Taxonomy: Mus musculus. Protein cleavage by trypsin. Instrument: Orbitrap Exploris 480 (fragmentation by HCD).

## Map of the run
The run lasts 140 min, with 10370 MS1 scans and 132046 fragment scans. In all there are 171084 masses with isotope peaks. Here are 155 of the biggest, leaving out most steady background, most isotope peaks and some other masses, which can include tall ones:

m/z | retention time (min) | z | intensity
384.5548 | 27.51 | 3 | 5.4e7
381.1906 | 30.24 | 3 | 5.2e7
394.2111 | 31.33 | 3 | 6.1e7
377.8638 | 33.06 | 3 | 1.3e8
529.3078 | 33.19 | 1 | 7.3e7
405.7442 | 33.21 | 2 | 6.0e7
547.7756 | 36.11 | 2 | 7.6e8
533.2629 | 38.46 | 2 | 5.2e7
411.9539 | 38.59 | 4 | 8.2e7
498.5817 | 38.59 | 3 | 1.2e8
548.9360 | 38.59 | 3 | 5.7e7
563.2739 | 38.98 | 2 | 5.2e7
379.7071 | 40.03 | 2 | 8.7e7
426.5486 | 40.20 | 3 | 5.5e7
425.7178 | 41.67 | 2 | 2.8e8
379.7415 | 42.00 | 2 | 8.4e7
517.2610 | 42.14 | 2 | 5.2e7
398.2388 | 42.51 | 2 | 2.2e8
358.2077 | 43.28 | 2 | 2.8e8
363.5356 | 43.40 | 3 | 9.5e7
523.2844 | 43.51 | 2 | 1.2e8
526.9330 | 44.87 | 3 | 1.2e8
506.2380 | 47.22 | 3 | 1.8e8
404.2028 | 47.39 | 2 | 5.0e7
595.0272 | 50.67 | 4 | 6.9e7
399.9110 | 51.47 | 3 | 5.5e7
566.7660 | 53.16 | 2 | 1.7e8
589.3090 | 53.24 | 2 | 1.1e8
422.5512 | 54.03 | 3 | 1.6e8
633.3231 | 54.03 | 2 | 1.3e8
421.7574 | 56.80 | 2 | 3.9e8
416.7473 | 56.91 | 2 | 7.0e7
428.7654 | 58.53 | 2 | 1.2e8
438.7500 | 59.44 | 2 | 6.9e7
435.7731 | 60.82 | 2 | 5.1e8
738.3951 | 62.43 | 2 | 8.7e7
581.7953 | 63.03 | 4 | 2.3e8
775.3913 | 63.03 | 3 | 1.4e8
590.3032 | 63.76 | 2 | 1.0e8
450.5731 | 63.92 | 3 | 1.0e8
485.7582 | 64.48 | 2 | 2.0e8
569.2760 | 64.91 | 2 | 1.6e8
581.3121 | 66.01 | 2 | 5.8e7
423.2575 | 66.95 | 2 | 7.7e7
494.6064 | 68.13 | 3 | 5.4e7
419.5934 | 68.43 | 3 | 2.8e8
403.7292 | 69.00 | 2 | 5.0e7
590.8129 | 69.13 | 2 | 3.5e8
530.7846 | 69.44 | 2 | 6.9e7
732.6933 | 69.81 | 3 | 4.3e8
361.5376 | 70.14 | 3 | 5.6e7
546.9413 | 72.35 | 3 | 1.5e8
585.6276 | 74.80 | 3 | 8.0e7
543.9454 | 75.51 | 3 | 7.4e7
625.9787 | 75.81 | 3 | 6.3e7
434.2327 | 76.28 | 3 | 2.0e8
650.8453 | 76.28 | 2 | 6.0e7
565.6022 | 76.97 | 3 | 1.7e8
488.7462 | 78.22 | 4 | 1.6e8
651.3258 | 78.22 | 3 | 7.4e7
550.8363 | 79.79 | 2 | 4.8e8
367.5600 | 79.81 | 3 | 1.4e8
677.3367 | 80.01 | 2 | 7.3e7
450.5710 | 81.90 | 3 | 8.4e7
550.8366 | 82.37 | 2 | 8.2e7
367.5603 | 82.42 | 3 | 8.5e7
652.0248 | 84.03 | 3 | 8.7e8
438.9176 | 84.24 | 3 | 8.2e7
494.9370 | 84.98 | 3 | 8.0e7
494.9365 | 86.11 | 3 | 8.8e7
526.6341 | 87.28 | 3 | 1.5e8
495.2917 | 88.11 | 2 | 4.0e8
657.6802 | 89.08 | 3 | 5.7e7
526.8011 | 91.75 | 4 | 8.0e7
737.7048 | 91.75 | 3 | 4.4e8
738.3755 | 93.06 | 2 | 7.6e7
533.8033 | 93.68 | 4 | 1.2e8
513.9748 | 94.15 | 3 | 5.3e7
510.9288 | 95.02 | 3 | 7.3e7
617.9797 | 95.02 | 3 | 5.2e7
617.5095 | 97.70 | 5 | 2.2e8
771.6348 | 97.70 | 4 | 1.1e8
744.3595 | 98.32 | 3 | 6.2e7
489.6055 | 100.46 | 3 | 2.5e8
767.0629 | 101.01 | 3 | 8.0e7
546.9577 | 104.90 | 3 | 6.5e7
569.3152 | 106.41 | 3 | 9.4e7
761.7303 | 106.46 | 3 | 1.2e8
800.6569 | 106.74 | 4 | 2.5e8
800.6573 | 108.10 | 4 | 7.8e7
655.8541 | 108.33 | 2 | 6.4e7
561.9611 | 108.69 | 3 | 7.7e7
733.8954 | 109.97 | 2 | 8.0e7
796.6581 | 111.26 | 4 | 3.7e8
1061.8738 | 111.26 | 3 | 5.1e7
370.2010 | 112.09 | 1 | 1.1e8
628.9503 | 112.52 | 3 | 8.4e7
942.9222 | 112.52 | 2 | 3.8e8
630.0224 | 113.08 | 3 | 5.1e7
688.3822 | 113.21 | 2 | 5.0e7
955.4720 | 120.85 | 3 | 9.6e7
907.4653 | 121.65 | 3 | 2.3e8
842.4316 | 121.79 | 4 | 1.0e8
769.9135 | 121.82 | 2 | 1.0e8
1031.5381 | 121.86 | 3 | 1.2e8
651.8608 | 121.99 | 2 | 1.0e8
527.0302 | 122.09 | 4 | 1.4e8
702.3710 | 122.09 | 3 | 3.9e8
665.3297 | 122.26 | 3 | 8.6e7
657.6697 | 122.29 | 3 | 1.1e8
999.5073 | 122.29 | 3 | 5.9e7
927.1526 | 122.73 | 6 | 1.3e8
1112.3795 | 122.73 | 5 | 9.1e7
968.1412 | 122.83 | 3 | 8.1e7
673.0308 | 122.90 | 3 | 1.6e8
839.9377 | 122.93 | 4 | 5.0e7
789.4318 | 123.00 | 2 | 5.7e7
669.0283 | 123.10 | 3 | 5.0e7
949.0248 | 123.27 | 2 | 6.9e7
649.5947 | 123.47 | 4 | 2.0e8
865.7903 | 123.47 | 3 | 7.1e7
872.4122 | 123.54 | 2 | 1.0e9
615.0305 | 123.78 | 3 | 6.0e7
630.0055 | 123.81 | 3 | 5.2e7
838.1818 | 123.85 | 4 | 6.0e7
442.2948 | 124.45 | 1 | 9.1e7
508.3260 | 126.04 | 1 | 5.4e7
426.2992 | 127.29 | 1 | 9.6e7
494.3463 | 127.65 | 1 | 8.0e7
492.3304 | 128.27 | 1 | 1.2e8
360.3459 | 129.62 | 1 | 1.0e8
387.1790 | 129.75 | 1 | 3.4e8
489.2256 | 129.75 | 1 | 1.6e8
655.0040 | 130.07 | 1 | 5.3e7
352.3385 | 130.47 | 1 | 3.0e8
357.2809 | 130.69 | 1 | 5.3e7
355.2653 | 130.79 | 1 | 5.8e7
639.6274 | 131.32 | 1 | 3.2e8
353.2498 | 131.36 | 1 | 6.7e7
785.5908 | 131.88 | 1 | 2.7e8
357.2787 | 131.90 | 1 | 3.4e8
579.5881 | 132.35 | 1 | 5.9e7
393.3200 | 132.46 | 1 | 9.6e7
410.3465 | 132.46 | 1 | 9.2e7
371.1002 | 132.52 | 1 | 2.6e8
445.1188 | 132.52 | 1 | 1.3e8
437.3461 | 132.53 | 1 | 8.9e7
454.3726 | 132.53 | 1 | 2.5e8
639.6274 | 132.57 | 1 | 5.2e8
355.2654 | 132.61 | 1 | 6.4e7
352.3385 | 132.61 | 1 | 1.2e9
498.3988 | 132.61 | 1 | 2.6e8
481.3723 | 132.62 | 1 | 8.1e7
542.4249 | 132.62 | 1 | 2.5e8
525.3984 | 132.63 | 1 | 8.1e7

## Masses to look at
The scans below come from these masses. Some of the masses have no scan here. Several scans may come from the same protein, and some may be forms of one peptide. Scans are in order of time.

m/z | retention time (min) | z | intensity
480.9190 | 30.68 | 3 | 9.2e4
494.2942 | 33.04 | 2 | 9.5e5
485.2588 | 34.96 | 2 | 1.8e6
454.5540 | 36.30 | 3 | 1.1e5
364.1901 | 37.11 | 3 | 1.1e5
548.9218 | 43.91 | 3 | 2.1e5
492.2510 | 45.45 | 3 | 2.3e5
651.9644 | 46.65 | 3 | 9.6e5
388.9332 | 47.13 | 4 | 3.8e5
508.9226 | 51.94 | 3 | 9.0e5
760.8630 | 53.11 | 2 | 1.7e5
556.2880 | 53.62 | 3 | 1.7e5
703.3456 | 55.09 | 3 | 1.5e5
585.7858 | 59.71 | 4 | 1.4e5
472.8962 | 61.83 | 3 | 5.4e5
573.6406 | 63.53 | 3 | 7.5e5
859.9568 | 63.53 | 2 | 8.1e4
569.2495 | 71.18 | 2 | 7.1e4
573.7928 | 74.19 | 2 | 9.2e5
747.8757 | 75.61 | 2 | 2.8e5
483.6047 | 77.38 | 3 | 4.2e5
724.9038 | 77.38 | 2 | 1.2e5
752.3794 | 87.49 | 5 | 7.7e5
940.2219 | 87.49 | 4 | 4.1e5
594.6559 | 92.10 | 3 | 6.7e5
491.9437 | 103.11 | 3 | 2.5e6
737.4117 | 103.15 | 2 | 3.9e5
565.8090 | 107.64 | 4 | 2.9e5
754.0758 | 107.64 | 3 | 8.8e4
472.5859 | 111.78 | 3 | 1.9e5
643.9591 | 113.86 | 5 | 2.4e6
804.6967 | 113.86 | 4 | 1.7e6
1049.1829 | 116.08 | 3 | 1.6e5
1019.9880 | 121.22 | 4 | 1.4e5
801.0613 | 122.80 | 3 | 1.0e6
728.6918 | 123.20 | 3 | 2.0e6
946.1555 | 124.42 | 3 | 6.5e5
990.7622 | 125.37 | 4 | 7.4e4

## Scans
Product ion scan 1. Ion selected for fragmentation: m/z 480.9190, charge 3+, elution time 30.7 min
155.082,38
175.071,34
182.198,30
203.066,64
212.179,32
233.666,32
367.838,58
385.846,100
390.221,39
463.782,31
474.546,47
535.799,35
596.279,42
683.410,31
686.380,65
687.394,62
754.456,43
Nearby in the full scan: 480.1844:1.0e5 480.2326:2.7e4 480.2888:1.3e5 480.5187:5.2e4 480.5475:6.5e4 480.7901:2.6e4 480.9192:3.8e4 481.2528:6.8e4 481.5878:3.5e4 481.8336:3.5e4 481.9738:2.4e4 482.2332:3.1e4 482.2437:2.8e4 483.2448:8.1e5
Peptide candidates:
1. SDAPGSTAAPRPVSK (90%)
From: Dedicator of cytokinesis protein 8 (Dock8, Q8C147)
Fragment matches:
ion	m/z
b2	203.066
y7	754.456
y11²⁺	535.799
a2	175.071
y6	683.410

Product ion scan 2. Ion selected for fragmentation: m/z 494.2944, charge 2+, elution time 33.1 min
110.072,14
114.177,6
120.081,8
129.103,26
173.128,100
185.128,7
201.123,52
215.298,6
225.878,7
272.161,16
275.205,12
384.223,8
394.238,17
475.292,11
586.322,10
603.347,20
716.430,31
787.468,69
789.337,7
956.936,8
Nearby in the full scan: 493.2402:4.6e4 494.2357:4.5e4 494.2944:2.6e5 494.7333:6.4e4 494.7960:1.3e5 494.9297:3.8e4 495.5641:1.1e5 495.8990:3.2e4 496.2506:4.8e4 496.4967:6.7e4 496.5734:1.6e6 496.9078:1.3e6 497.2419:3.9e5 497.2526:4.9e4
Peptide candidates:
1. SLALQAEKK (99%)
From: Tumor necrosis factor alpha-induced protein 8-like protein 2 (Tnfaip8l2, Q9D8Y7)
Fragment matches:
ion	m/z
a2	173.128
y7	787.468
b2	201.123
y6	716.430
y1-H2O	129.103
y5	603.347
y7²⁺	394.238
b3	272.161
y2	275.205
y4	475.292
y5-NH3	586.322
int. ALQA	384.223
int. LA	185.128

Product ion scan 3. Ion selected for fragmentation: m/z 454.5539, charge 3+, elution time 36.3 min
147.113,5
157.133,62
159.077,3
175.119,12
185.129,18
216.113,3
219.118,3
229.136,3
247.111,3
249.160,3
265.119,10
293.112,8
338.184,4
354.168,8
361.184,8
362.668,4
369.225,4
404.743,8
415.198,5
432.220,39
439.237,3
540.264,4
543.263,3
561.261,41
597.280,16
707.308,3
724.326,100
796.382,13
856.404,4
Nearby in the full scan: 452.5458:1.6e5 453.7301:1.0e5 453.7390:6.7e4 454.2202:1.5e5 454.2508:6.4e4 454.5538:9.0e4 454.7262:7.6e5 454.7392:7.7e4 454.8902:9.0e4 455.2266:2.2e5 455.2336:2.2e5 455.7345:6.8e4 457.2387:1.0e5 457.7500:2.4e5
Peptide candidates:
1. [Gln->pyro-Glu]-QQELRYEQER (80%)
From: Scaffold attachment factor B1 (Safb, D3YXK2), if the peptide is right
Fragment matches:
ion	m/z
y5	724.326
y4	561.261
y3	432.220
y1	175.119
int. YE-CO	265.119
int. YE	293.112
y3-NH3	415.198
y5²⁺	362.668
y5-NH3	707.308

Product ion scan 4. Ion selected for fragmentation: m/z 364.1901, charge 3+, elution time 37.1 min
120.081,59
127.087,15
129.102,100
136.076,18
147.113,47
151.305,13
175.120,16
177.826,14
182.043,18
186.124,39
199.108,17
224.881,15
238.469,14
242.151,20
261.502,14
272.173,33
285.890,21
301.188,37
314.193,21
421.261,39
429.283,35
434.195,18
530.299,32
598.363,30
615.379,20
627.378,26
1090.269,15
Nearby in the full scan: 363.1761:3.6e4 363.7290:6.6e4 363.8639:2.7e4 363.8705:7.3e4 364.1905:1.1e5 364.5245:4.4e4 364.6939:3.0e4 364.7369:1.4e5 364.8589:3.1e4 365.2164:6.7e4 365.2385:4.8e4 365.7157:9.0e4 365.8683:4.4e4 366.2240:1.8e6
Peptide candidates: unidentified

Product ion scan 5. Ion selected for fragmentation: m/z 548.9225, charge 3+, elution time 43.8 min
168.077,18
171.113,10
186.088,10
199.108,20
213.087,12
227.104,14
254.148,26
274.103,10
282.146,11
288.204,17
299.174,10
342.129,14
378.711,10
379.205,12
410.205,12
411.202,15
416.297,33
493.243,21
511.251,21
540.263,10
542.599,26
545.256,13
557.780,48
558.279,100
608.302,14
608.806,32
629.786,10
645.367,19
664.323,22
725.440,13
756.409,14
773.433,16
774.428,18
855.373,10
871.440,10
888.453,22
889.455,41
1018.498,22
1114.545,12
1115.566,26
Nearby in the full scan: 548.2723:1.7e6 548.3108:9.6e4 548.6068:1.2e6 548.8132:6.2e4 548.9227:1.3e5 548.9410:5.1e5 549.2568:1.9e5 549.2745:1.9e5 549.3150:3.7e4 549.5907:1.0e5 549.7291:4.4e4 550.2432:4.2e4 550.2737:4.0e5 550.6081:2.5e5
Peptide candidates:
1. SDALDGEKHFPGDEK (60%)
From: CMRF35-like molecule 3 (Cd300ld3, Q6SJQ5), if the peptide is right
Fragment matches:
ion	m/z
y5	545.256
y11²⁺	629.786
b3	274.103
Probably mixed in: QGIETPEDQNDLRK/3 at m/z 548.27, with b2 186.088, b3 299.174, y3 416.297, y5 645.367, y7 888.453, y9 1114.545

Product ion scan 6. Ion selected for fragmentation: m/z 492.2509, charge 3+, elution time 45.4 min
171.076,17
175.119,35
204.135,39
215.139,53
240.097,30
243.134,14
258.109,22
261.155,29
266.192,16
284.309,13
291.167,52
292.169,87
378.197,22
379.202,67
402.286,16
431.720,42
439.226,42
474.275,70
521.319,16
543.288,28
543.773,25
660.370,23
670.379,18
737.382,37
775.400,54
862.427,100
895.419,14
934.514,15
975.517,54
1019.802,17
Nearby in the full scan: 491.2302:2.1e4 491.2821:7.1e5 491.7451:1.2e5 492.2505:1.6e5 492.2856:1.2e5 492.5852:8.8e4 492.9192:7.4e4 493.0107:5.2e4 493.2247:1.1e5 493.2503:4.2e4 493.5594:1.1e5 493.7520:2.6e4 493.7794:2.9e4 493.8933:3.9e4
Peptide candidates:
1. LEEQLSDEEKVR (99%)
From: F-actin-capping protein subunit alpha-2 (Capza2, P47754)
Fragment matches:
ion	m/z
y7	862.427
y6-H2O²⁺	379.202
y8	975.517
y6	775.400
a2	215.139
y7²⁺	431.720
y1	175.119
int. EQ-H2O	240.097
y9-H2O²⁺	543.288
y9-NH3²⁺	543.773
y5	660.370
int. EQ	258.109
y3	402.286
b2	243.134

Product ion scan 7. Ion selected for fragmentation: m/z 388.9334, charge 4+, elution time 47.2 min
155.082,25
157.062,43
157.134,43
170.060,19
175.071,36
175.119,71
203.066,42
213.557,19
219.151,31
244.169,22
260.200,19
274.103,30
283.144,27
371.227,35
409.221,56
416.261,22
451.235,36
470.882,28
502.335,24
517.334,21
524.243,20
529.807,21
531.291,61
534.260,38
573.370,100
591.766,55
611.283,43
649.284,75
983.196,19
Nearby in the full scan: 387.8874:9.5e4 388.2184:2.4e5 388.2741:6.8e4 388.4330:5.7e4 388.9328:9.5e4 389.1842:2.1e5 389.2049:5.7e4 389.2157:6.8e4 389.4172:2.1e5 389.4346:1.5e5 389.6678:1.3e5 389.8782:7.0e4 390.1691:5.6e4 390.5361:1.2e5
Peptide candidates:
1. AALDDRYHSDFSR (99%)
From: Scaffold attachment factor B1 (Safb, D3YXK2)
Fragment matches:
ion	m/z
y10²⁺	649.284
y1	175.119
y3	409.221
y9²⁺	591.766
y5	611.283
y8²⁺	534.260
y11³⁺	470.882
y4	524.243

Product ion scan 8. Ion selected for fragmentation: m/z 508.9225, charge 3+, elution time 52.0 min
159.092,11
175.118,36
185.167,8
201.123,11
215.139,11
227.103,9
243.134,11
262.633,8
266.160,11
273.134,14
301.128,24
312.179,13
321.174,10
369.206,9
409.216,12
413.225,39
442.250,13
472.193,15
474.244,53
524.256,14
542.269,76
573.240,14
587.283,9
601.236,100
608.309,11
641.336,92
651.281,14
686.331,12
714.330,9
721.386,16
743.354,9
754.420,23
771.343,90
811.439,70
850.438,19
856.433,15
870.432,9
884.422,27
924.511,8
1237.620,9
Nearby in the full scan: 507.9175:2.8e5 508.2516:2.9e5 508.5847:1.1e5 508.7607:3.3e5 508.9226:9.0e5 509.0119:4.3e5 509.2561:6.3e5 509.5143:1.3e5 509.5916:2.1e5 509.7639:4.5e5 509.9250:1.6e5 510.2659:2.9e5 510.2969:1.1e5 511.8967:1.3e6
Peptide candidates:
1. HYGGGEIGLVETHR (99%)
From: CMRF35-like molecule 3 (Cd300ld3, Q6SJQ5)
Fragment matches:
ion	m/z
b6	601.236
y5	641.336
b8	771.343
y4	542.269
y7	811.439
y3	413.225
y1	175.118
b9	884.422
b2	301.128
y6	754.420
b5	472.193
a9	856.433
a2	273.134
a6	573.240
y4-H2O	524.256
y2	312.179
int. EI	243.134
int. EI-CO	215.139
y5²⁺	321.174
b7	714.330
y6-NH3²⁺	369.206
y8	924.511
y4-H2O²⁺	262.633

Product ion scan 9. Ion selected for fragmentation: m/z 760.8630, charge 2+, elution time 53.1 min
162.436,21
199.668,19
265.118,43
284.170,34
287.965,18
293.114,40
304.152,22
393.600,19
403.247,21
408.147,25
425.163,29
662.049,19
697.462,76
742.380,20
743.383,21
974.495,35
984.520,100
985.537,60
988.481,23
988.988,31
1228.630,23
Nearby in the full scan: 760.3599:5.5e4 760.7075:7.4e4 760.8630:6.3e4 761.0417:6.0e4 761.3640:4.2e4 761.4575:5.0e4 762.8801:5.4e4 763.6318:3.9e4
Peptide candidates:
1. YEDQPQQFSIHK picked at isotope +1 (80%)
From: Stabilin-1 (Stab1, Q8R4Y4), if the peptide is right
Fragment matches:
ion	m/z
y8	984.520
a2	265.118
b2	293.114
y2	284.170
b3	408.147
y6-NH3 iso1	743.383
y6-NH3	742.380

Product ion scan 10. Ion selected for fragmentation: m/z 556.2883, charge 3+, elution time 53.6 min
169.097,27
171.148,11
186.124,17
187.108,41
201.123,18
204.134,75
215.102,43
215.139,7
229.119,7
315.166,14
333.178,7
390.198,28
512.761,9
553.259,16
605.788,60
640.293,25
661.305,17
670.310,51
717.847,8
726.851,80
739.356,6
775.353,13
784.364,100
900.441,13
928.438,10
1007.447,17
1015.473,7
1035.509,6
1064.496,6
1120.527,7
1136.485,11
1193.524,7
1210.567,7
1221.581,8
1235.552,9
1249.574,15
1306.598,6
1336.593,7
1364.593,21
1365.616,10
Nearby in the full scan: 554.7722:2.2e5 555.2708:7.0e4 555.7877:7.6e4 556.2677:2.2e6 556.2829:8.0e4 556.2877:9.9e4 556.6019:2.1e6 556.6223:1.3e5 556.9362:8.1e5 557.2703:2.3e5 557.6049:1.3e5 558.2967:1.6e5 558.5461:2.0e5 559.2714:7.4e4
Peptide candidates:
1. VVVVDGKEESEYSVK (60%)
2. DVDGVFLSKMELEGK (10%)
From: Disintegrin and metalloproteinase domain-containing protein 17 (Adam17, Q9Z0F8), if the peptide is right
Fragment matches under the best match:
ion	m/z
a2	171.148
b10-H2O²⁺	512.761

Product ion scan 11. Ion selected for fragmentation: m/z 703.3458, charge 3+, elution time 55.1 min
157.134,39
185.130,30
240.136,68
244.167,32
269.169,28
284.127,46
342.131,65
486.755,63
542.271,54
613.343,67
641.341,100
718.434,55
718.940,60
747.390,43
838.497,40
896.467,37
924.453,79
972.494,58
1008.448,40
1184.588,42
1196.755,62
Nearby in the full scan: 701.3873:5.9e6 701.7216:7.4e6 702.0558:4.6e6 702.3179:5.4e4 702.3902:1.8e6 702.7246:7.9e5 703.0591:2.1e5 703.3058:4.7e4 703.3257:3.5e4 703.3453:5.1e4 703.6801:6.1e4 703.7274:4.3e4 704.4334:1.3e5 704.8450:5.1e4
Peptide candidates:
1. RQEQVPGEPDPQGVSEVEK (90%)
From: Opioid growth factor receptor (Ogfr, Q99PG2)
Fragment matches:
ion	m/z
b5	641.341
b8	924.453
a5	613.343
int. EPD	342.131
y9²⁺	486.755
y9	972.494
b4	542.271
int. PGE	284.127
y7	747.390
y11	1184.588
a8	896.467

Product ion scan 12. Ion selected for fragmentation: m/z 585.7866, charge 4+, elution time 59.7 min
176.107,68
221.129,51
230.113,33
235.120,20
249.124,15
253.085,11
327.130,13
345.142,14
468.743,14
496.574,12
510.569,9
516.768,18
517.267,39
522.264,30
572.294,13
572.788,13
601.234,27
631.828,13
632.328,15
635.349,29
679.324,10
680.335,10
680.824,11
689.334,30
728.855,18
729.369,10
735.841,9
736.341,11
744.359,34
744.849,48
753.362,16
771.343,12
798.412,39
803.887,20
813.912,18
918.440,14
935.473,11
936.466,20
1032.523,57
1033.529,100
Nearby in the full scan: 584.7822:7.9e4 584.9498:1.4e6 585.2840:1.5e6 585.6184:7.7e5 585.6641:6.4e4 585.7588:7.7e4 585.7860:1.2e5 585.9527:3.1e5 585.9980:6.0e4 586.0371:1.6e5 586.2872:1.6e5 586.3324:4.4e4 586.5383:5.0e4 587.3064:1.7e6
Compared with scan 8, the neutral mass is about 815.37 Da heavier. Recurring here: that scan's b6 and b8. Moved by the same mass, divided by the ion's charge: scan 8's y5²⁺ to 728.855 (y13²⁺ here).
Peptide candidates:
1. HYGGGEIGLVETHRSDALDGEK (90%)
From: CMRF35-like molecule 3 (Cd300ld3, Q6SJQ5)
Fragment matches:
ion	m/z
b6	601.234
y15²⁺	813.912
y13²⁺	728.855
y6	632.328
b8	771.343
y12²⁺	679.324
Probably mixed in: FTQDTQPHYIYSPR/3 at m/z 584.95, with b2 249.124, y5 635.349, y6 798.412, y7 935.473, y8 1032.523

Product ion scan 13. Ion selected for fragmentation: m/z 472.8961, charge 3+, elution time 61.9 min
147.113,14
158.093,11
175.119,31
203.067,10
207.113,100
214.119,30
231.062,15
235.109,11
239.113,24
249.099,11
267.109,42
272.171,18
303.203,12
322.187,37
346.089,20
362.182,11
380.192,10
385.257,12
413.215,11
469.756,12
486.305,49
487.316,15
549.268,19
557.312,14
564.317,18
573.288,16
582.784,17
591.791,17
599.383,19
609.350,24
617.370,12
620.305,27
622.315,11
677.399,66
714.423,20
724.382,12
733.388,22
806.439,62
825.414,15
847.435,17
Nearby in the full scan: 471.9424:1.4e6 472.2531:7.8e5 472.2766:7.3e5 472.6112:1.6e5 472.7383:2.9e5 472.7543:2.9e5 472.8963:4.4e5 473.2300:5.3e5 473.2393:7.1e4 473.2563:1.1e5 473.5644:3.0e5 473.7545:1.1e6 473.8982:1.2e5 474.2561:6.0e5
Peptide candidates:
1. SFEDLTDHPVTR (99%)
From: Disintegrin and metalloproteinase domain-containing protein 17 (Adam17, Q9Z0F8)
Fragment matches:
ion	m/z
a2	207.113
y1	175.119
y5	609.350
y10-H2O²⁺	582.784
y10²⁺	591.791
y7	825.414
y8²⁺	469.756
y6	724.382
y1-NH3	158.093
y7²⁺	413.215
b2	235.109

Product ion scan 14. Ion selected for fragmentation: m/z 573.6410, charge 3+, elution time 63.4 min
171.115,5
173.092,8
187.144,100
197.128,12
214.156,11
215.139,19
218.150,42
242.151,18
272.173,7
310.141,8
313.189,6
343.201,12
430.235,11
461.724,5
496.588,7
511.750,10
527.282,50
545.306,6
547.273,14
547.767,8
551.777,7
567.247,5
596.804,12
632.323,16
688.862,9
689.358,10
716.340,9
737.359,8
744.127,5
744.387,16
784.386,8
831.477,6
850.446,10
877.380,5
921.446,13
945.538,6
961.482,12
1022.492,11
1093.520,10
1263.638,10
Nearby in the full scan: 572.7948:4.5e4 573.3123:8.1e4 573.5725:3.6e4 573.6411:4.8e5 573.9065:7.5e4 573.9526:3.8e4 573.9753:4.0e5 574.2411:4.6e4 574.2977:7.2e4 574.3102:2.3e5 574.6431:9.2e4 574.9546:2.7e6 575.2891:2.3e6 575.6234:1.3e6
Peptide candidates:
1. TLQLAVATHQEPPDAK (99%)
From: Dedicator of cytokinesis protein 8 (Dock8, Q8C147)
Fragment matches:
ion	m/z
a2	187.144
y5	527.282
y2	218.150
b2	215.139
int. LQ	242.151
y12²⁺	632.323
y14-NH3²⁺	744.387
y10²⁺	547.273
y8	921.446
y11²⁺	596.804
b3	343.201
b2-H2O	197.128
int. LQ-CO	214.156
y4	430.235
y9	1022.492
y10	1093.520
y9²⁺	511.750
y12	1263.638
y13²⁺ iso1	689.358
y13²⁺	688.862
y7	784.386
int. AT	173.092
int. PPD	310.141
int. QLA	313.189
int. AV	171.115

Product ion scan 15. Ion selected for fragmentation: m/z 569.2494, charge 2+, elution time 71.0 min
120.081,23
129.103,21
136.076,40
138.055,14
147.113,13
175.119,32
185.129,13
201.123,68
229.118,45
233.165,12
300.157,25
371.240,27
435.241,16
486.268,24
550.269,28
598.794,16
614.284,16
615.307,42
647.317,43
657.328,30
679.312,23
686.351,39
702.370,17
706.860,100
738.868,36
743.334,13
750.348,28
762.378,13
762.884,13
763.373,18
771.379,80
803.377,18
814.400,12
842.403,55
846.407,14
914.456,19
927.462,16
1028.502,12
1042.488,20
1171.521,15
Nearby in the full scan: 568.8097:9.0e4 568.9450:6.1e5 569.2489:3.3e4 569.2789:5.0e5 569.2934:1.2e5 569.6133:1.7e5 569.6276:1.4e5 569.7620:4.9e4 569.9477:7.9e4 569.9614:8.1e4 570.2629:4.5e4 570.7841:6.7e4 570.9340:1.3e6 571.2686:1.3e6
Peptide candidates: none found

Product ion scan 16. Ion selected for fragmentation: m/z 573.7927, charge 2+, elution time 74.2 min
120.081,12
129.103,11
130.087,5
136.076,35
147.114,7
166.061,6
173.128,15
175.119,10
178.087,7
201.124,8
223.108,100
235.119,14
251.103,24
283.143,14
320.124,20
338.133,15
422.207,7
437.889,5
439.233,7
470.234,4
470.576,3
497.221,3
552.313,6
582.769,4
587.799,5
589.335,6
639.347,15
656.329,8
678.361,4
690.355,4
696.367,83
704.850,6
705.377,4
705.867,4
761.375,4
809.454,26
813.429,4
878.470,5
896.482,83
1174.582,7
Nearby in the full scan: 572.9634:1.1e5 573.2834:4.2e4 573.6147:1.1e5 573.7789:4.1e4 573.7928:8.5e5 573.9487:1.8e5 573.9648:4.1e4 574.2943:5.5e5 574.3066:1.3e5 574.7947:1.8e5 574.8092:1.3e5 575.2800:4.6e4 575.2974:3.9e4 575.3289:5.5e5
Peptide candidates:
1. SYSLGSIYTR (99%)
From: Three-prime repair exonuclease 1 (Trex1, Q91XB0)
Fragment matches:
ion	m/z
a2	223.108
y8	896.482
y6	696.367
imm(Y)	136.076
y7	809.454
b2	251.103
b3-H2O	320.124
y5	639.347
int. SL-CO	173.128
b3	338.133
y1	175.119
int. SL	201.124
y3	439.233
y3-NH3	422.207
y4	552.313
y8-H2O	878.470
y6-H2O	678.361

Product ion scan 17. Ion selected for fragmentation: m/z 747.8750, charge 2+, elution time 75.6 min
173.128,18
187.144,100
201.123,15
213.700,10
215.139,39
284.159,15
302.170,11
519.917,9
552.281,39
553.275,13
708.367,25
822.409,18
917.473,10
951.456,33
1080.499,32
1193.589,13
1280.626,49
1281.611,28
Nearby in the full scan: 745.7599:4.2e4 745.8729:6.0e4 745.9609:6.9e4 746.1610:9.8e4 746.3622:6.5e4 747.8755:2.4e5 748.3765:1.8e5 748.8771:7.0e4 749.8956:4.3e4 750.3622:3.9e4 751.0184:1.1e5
Peptide candidates:
1. TLSLEENGVGSNFK (99%)
From: Dedicator of cytokinesis protein 8 (Dock8, Q8C147)
Fragment matches:
ion	m/z
a2	187.144
y12	1280.626
y5	552.281
b2	215.139
y9	951.456
y10	1080.499
y7	708.367
int. LS-CO	173.128
y8	822.409
int. LS	201.123
b3-H2O	284.159
y11	1193.589
b3	302.170

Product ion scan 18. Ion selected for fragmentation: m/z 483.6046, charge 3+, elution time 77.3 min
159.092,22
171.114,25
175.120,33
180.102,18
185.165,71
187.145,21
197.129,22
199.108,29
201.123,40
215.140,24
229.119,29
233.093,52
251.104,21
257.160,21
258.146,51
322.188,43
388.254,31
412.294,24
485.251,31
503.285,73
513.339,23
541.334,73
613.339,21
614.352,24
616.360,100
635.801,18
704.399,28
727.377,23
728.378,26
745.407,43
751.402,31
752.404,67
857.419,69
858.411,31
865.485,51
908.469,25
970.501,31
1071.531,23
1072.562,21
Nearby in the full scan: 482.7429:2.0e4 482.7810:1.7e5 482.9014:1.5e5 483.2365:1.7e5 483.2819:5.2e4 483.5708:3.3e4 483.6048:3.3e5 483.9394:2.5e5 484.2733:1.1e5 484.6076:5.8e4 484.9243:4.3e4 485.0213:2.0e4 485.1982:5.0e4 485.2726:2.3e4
Peptide candidates:
1. KALVEYEIDLQK (99%)
From: Poly [ADP-ribose] polymerase 1 (Parp1, P11103)
Fragment matches:
ion	m/z
y5	616.360
y4	503.285
b5	541.334
y2-NH3	258.146
y6	745.407
y3	388.254
b6	704.399
y6-NH3	728.378
y7	908.469
b4	412.294
a5	513.339
y2-H2O	257.160

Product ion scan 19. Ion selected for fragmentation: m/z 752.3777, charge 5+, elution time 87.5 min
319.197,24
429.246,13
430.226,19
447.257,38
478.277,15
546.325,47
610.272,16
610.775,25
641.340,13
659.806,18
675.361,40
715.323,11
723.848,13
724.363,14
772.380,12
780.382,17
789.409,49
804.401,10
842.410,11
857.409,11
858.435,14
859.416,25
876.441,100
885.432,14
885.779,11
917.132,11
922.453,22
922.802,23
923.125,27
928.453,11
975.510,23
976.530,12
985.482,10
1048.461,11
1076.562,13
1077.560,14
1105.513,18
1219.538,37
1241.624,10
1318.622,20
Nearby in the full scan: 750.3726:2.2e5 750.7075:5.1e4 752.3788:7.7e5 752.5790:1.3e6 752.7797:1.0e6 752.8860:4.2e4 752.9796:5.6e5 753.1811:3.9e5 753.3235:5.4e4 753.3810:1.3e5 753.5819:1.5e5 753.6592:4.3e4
Peptide candidates:
1. IQVHYYEDGNVQLVSHKDIQDSLTVSNEVQTAK (99%)
From: F-actin-capping protein subunit alpha-2 (Capza2, P47754)
Fragment matches:
ion	m/z
y8	876.441
y7	789.409
y5	546.325
y6	675.361
y4	447.257
b10	1219.538
y8-NH3	859.416
y3	319.197
y9	975.510
b11	1318.622
y4-NH3	430.226
b11²⁺	659.806
b9	1105.513
b13²⁺	780.382
b10²⁺	610.272
b4	478.277
y8-H2O	858.435
y10 iso1	1077.560
y10	1076.562
b5	641.340
y4-H2O	429.246
b12²⁺	723.848
y7-NH3	772.380
b8	1048.461
b24³⁺	928.453
b12-NH3²⁺	715.323
y27³⁺	985.482
b21²⁺	1241.624
b6	804.401

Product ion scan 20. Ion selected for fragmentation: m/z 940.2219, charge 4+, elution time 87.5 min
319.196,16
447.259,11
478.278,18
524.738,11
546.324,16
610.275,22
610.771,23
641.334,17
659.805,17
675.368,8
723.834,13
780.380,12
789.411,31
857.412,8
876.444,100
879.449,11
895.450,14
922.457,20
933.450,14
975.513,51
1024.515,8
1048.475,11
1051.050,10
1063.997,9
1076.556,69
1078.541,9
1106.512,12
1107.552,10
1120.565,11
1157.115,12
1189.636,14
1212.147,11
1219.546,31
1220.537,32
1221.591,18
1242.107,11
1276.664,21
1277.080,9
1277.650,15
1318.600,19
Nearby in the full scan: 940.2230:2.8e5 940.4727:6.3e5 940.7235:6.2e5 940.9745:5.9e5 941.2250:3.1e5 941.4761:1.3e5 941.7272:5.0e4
The same neutral mass as scan 19, in a different charge state and at about the same time. Recurring here: that scan's y3, y4, y5, y6, y7, y8, y9 and y10.
Peptide candidates:
1. IQVHYYEDGNVQLVSHKDIQDSLTVSNEVQTAK (99%)
From: F-actin-capping protein subunit alpha-2 (Capza2, P47754)
Fragment matches:
ion	m/z
y8	876.444
y10	1076.556
y9	975.513
y7	789.411
b10	1219.546
b10²⁺ iso1	610.771
b10²⁺	610.275
y12	1276.664
b11	1318.600
b4	478.278
b11²⁺	659.805
b5	641.334
y3	319.196
y5	546.324
y11	1189.636
b7	933.450
b12²⁺	723.834
b13²⁺	780.380
y4	447.259
b8²⁺	524.738
b8	1048.475
y22-NH3²⁺	1212.147
y6	675.368

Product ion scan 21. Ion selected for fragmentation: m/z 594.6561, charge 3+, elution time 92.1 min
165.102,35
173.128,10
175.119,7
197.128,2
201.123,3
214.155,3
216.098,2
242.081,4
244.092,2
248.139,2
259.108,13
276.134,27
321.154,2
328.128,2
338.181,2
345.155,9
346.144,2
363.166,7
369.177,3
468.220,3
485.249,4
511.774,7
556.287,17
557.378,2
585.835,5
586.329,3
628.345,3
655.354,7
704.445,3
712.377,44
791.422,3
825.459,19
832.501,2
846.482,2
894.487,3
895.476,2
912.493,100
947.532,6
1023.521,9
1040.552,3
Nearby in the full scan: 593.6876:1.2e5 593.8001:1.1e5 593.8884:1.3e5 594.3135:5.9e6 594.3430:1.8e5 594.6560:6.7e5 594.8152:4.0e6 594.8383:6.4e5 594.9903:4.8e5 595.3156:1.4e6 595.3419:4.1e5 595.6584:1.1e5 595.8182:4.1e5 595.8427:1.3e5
Peptide candidates:
1. SLGELGLEHYQAPLVR (60%)
From: Opioid growth factor receptor (Ogfr, Q99PG2), if the peptide is right
Fragment matches:
ion	m/z
a2	173.128
y1	175.119
b2	201.123
y14²⁺	791.422
b4-H2O	369.177
y7	846.482
Probably mixed in: QIDQFLVVAR/2 at m/z 594.84, with y5 557.378, y6 704.445, y7 832.501, y8 947.532

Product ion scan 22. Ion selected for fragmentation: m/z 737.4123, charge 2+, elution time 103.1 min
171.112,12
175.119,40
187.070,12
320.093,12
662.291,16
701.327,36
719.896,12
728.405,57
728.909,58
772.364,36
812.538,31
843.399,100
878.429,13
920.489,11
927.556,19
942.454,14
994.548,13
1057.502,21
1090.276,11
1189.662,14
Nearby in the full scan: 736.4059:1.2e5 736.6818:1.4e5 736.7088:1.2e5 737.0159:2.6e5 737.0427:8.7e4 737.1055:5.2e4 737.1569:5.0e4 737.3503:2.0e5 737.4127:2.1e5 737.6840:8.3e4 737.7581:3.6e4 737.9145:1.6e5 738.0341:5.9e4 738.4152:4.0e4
Peptide candidates:
1. QRFDDNLAILLR (90%)
From: Three-prime repair exonuclease 1 (Trex1, Q91XB0)
Fragment matches:
ion	m/z
parent-H2O²⁺ iso1	728.909
parent-H2O²⁺	728.405
y1	175.119
y7	812.538
y8	927.556
b5	662.291
y10	1189.662
b8-H2O	942.454

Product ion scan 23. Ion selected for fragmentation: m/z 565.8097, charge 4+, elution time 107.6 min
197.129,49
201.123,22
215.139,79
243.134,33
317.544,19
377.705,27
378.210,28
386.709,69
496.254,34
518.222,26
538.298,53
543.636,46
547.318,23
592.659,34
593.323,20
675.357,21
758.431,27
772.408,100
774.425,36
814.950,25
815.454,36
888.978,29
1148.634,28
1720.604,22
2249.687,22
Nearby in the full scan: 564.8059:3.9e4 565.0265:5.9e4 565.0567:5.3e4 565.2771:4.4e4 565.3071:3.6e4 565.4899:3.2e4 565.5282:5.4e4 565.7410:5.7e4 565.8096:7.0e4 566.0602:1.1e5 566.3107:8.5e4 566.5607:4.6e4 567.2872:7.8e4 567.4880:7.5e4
Peptide candidates:
1. EILEFPIREVYVPHTVYR (90%)
From: Dedicator of cytokinesis protein 8 (Dock8, Q8C147)
Fragment matches:
ion	m/z
y6	772.408
a2	215.139
y6²⁺	386.709
y4	538.298
int. VP	197.129
y13³⁺	543.636
y13²⁺ iso1	815.454
y14³⁺	592.659
b2	243.134
y6-H2O²⁺	377.705
y13²⁺	814.950
int. TV	201.123
y5	675.357

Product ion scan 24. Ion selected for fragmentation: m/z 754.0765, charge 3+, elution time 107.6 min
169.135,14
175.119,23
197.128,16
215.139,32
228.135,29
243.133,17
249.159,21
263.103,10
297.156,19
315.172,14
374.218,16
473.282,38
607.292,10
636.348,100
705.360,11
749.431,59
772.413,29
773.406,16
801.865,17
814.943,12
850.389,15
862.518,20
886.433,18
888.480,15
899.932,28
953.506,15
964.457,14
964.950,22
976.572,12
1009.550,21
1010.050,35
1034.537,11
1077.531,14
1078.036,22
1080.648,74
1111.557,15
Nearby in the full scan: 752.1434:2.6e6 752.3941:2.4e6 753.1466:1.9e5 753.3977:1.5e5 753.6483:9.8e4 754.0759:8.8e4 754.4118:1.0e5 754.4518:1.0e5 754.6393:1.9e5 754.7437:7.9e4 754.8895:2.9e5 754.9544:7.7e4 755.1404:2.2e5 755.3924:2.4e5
The same neutral mass as scan 23, at another charge and at about the same time. Recurring here: that scan's b2, y6 and y13²⁺.
Peptide candidates:
1. EILEFPIREVYVPHTVYR (90%)
From: Dedicator of cytokinesis protein 8 (Dock8, Q8C147)
Fragment matches:
ion	m/z
y16²⁺ iso1	1010.050
a2	215.139
y6	772.413
y1	175.119
y16²⁺	1009.550
b2	243.133
y14²⁺	888.480
b16-NH3²⁺	953.506
y13²⁺	814.943
y8	1034.537
Probably mixed in: KFFYSDQNVDSRDPVQLNLLYVQAR/4 at m/z 754.64, with y4 473.282, y5 636.348, y6 749.431, y7 862.518

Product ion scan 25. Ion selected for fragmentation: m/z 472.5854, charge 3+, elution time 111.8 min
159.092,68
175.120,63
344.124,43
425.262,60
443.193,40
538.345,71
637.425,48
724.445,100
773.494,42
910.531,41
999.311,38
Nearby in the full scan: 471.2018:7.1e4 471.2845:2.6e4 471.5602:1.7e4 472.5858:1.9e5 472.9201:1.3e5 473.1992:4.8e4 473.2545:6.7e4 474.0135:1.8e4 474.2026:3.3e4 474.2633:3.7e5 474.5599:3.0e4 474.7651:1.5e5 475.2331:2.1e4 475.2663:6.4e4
Peptide candidates:
1. ENYVWSVLLHR (99%)
From: Golgi-specific brefeldin A-resistance guanine nucleotide exchange factor 1 (Gbf1, Q6DFZ1)
Fragment matches:
ion	m/z
y6	724.445
y4	538.345
imm(W)	159.092
y1	175.120
y3	425.262
y5	637.425
y7	910.531

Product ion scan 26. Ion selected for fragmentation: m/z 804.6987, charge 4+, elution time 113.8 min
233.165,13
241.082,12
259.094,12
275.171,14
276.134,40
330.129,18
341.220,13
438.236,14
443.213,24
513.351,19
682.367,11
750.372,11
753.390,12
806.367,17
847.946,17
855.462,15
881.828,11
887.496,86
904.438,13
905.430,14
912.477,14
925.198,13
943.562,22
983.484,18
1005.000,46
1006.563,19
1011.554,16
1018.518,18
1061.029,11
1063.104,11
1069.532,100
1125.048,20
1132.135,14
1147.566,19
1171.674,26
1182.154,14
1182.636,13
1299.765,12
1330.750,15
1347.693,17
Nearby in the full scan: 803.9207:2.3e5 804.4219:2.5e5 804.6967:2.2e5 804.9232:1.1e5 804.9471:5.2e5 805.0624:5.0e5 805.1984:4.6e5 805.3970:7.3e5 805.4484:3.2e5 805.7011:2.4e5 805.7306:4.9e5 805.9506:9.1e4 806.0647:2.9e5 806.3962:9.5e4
Peptide candidates:
1. LAEELPSLTHLNLSGNNLKDISTLEPLKR (90%)
From: Acidic leucine-rich nuclear phosphoprotein 32 family member B (Anp32b, Q9EST5)
Fragment matches:
ion	m/z
y24³⁺	887.496
y10	1171.674
b4	443.213
y8	943.562
y18²⁺	1006.563
y4	513.351
int. AEE	330.129
y24²⁺	1330.750
y21²⁺	1182.154
y25³⁺	925.198
int. LNL	341.220
y11	1299.765
y19²⁺	1063.104
b19³⁺	682.367

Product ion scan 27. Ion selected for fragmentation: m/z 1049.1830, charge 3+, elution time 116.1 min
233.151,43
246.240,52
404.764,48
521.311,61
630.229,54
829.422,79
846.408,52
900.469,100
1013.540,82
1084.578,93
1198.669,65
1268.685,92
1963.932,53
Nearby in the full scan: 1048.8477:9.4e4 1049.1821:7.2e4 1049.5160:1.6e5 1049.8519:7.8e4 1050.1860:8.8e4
Peptide candidates:
1. ASGSYEEQDVANGINQNVALAIAGNHFNLK picked at isotope +1 (55%)
From: Dedicator of cytokinesis protein 8 (Dock8, Q8C147), if the peptide is right
Fragment matches:
ion	m/z
y10	1084.578
y12	1268.685
y9	1013.540
y7	829.422

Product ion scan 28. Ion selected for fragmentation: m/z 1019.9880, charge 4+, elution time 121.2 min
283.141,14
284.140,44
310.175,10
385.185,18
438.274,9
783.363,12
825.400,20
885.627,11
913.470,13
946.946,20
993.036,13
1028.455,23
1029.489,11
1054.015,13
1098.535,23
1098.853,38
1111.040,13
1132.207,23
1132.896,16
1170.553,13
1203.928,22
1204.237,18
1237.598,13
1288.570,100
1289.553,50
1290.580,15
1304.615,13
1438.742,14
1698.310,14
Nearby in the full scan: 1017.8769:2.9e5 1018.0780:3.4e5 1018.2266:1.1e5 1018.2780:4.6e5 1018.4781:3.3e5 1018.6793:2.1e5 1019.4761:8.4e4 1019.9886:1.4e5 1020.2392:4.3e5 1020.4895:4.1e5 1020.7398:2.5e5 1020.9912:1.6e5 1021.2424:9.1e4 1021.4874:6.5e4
Peptide candidates:
1. NAPWTLTPEFLAEHRIDFVAHDDIPYSSAGSDDVYK (60%)
From: Choline-phosphate cytidylyltransferase A (Pcyt1a, P49586), if the peptide is right
Fragment matches:
ion	m/z
y12	1288.570
int. PW	284.140
b29³⁺	1098.853
y10	1028.455
y30³⁺	1132.207
y29³⁺	1098.535
int. PWT	385.185
b3	283.141
b19-NH3²⁺	1111.040
y7	783.363
y2	310.175

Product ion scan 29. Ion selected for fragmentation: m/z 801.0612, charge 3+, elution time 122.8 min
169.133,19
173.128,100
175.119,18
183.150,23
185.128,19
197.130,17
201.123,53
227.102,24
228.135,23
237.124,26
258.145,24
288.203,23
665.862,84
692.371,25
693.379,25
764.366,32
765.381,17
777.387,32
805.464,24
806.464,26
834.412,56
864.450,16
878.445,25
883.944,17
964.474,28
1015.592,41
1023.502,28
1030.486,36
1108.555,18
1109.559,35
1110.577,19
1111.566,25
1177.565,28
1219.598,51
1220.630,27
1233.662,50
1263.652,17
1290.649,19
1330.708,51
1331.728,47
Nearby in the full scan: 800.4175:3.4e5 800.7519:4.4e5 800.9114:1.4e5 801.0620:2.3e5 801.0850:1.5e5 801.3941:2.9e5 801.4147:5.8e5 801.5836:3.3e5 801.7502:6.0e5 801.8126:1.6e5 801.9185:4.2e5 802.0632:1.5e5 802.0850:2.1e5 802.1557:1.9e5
Peptide candidates:
1. VSIRDDQTDFIFTVTMEDLR (90%)
From: CMRF35-like molecule 3 (Cd300ld3, Q6SJQ5)
Fragment matches:
ion	m/z
b9	1030.486
y6	764.366
b10	1177.565
y8	964.474
y9	1111.566
y2	288.203
b11	1290.649
y1	175.119

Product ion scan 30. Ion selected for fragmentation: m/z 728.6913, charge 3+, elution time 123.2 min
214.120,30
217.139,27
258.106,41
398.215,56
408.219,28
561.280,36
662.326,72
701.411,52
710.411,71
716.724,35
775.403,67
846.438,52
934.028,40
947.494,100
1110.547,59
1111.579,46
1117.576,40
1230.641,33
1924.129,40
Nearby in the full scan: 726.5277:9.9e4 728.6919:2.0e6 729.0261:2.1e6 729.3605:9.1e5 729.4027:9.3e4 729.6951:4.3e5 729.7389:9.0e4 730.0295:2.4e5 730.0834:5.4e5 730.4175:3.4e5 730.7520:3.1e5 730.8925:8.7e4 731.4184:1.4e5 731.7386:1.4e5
Peptide candidates:
1. SSGPEFLQEVYTAITYHNK (90%)
From: Dedicator of cytokinesis protein 8 (Dock8, Q8C147)
Fragment matches:
ion	m/z
y8	947.494
y5	662.326
y6	775.403
y9	1110.547
y3	398.215
y7	846.438
int. QE	258.106
y4	561.280

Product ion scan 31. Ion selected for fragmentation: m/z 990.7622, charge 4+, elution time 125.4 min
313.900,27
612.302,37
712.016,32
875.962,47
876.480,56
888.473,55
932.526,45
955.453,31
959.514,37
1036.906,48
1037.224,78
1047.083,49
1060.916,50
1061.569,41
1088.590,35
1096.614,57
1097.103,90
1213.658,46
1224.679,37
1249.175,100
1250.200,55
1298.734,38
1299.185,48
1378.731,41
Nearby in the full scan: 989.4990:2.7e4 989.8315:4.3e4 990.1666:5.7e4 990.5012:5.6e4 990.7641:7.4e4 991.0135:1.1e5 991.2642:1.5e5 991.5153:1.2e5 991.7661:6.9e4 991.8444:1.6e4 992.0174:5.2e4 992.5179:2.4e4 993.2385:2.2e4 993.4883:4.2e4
Peptide candidates:
1. SFFWNVAPGAESAVASFVTQLAAAEALHKAPDVTTLSR (90%)
From: Nicastrin (Ncstn, P57716)
Fragment matches:
ion	m/z
y24²⁺	1249.175
y21²⁺	1096.614
y8	888.473
y20²⁺	1047.083
y17²⁺	875.962
y23²⁺	1213.658
y18²⁺	932.526
y25²⁺	1298.734
y11	1224.679
y9	959.514

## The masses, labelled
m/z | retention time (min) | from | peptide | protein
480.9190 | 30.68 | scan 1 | SDAPGSTAAPRPVSK | Dock8
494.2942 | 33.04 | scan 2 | SLALQAEKK | Tnfaip8l2
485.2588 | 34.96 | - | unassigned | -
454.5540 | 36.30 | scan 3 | [Gln->pyro-Glu]-QQELRYEQER (uncertain) | Safb, if the peptide is right
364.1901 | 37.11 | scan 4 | unassigned | -
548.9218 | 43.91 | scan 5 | SDALDGEKHFPGDEK (uncertain) | Cd300ld3, if the peptide is right
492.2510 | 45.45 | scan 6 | LEEQLSDEEKVR | Capza2
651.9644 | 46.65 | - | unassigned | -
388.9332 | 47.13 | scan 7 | AALDDRYHSDFSR | Safb
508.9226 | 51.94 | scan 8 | HYGGGEIGLVETHR | Cd300ld3
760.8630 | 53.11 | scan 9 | YEDQPQQFSIHK picked at isotope +1 (uncertain) | Stab1, if the peptide is right
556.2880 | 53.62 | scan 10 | VVVVDGKEESEYSVK (uncertain) | Adam17, if the peptide is right
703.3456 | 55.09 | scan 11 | RQEQVPGEPDPQGVSEVEK | Ogfr
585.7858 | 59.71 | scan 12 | HYGGGEIGLVETHRSDALDGEK | Cd300ld3
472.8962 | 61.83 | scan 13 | SFEDLTDHPVTR | Adam17
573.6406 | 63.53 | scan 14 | TLQLAVATHQEPPDAK | Dock8
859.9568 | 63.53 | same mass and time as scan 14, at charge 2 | TLQLAVATHQEPPDAK | Dock8
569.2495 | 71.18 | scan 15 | unassigned | -
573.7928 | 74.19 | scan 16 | SYSLGSIYTR | Trex1
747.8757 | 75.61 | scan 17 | TLSLEENGVGSNFK | Dock8
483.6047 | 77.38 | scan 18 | KALVEYEIDLQK | Parp1
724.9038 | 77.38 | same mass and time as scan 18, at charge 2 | KALVEYEIDLQK | Parp1
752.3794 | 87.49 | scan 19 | IQVHYYEDGNVQLVSHKDIQDSLTVSNEVQTAK | Capza2
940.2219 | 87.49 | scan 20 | IQVHYYEDGNVQLVSHKDIQDSLTVSNEVQTAK | Capza2
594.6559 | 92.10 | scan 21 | SLGELGLEHYQAPLVR (uncertain) | Ogfr, if the peptide is right
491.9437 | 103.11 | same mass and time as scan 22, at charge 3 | QRFDDNLAILLR | Trex1
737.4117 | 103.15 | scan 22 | QRFDDNLAILLR | Trex1
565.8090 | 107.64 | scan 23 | EILEFPIREVYVPHTVYR | Dock8
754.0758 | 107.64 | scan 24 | EILEFPIREVYVPHTVYR | Dock8
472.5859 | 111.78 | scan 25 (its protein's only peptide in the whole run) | ENYVWSVLLHR | Gbf1 (rests on one peptide)
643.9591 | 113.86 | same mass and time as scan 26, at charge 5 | LAEELPSLTHLNLSGNNLKDISTLEPLKR | Anp32b
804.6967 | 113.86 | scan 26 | LAEELPSLTHLNLSGNNLKDISTLEPLKR | Anp32b
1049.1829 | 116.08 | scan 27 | ASGSYEEQDVANGINQNVALAIAGNHFNLK picked at isotope +1 (uncertain) | Dock8, if the peptide is right
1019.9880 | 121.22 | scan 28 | NAPWTLTPEFLAEHRIDFVAHDDIPYSSAGSDDVYK (uncertain) | Pcyt1a, if the peptide is right
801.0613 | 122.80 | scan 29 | VSIRDDQTDFIFTVTMEDLR | Cd300ld3
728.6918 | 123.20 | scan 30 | SSGPEFLQEVYTAITYHNK | Dock8
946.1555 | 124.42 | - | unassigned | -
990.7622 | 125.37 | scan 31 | SFFWNVAPGAESAVASFVTQLAAAEALHKAPDVTTLSR | Ncstn

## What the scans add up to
- Scans 1, 14, 17, 23, 24 and 30: 5 peptides of Dedicator of cytokinesis protein 8 (Dock8, Q8C147). These scans cover residues 450-463, 544-561, 606-624, 944-958 and 1957-1972 of its 2100 residues. Scan 27 may belong here too.
- Scans 6, 19 and 20: 2 peptides of F-actin-capping protein subunit alpha-2 (Capza2, P47754). These scans cover residues 4-15 and 194-226 of its 286 residues.
- Scans 8, 12 and 29: 3 peptides of CMRF35-like molecule 3 (Cd300ld3, Q6SJQ5). These scans cover residues 80-99 and 217-238 of its 245 residues. Scan 5 may belong here too.
- Scans 16 and 22: 2 peptides of Three-prime repair exonuclease 1 (Trex1, Q91XB0). These scans cover residues 98-109 and 176-185 of its 314 residues.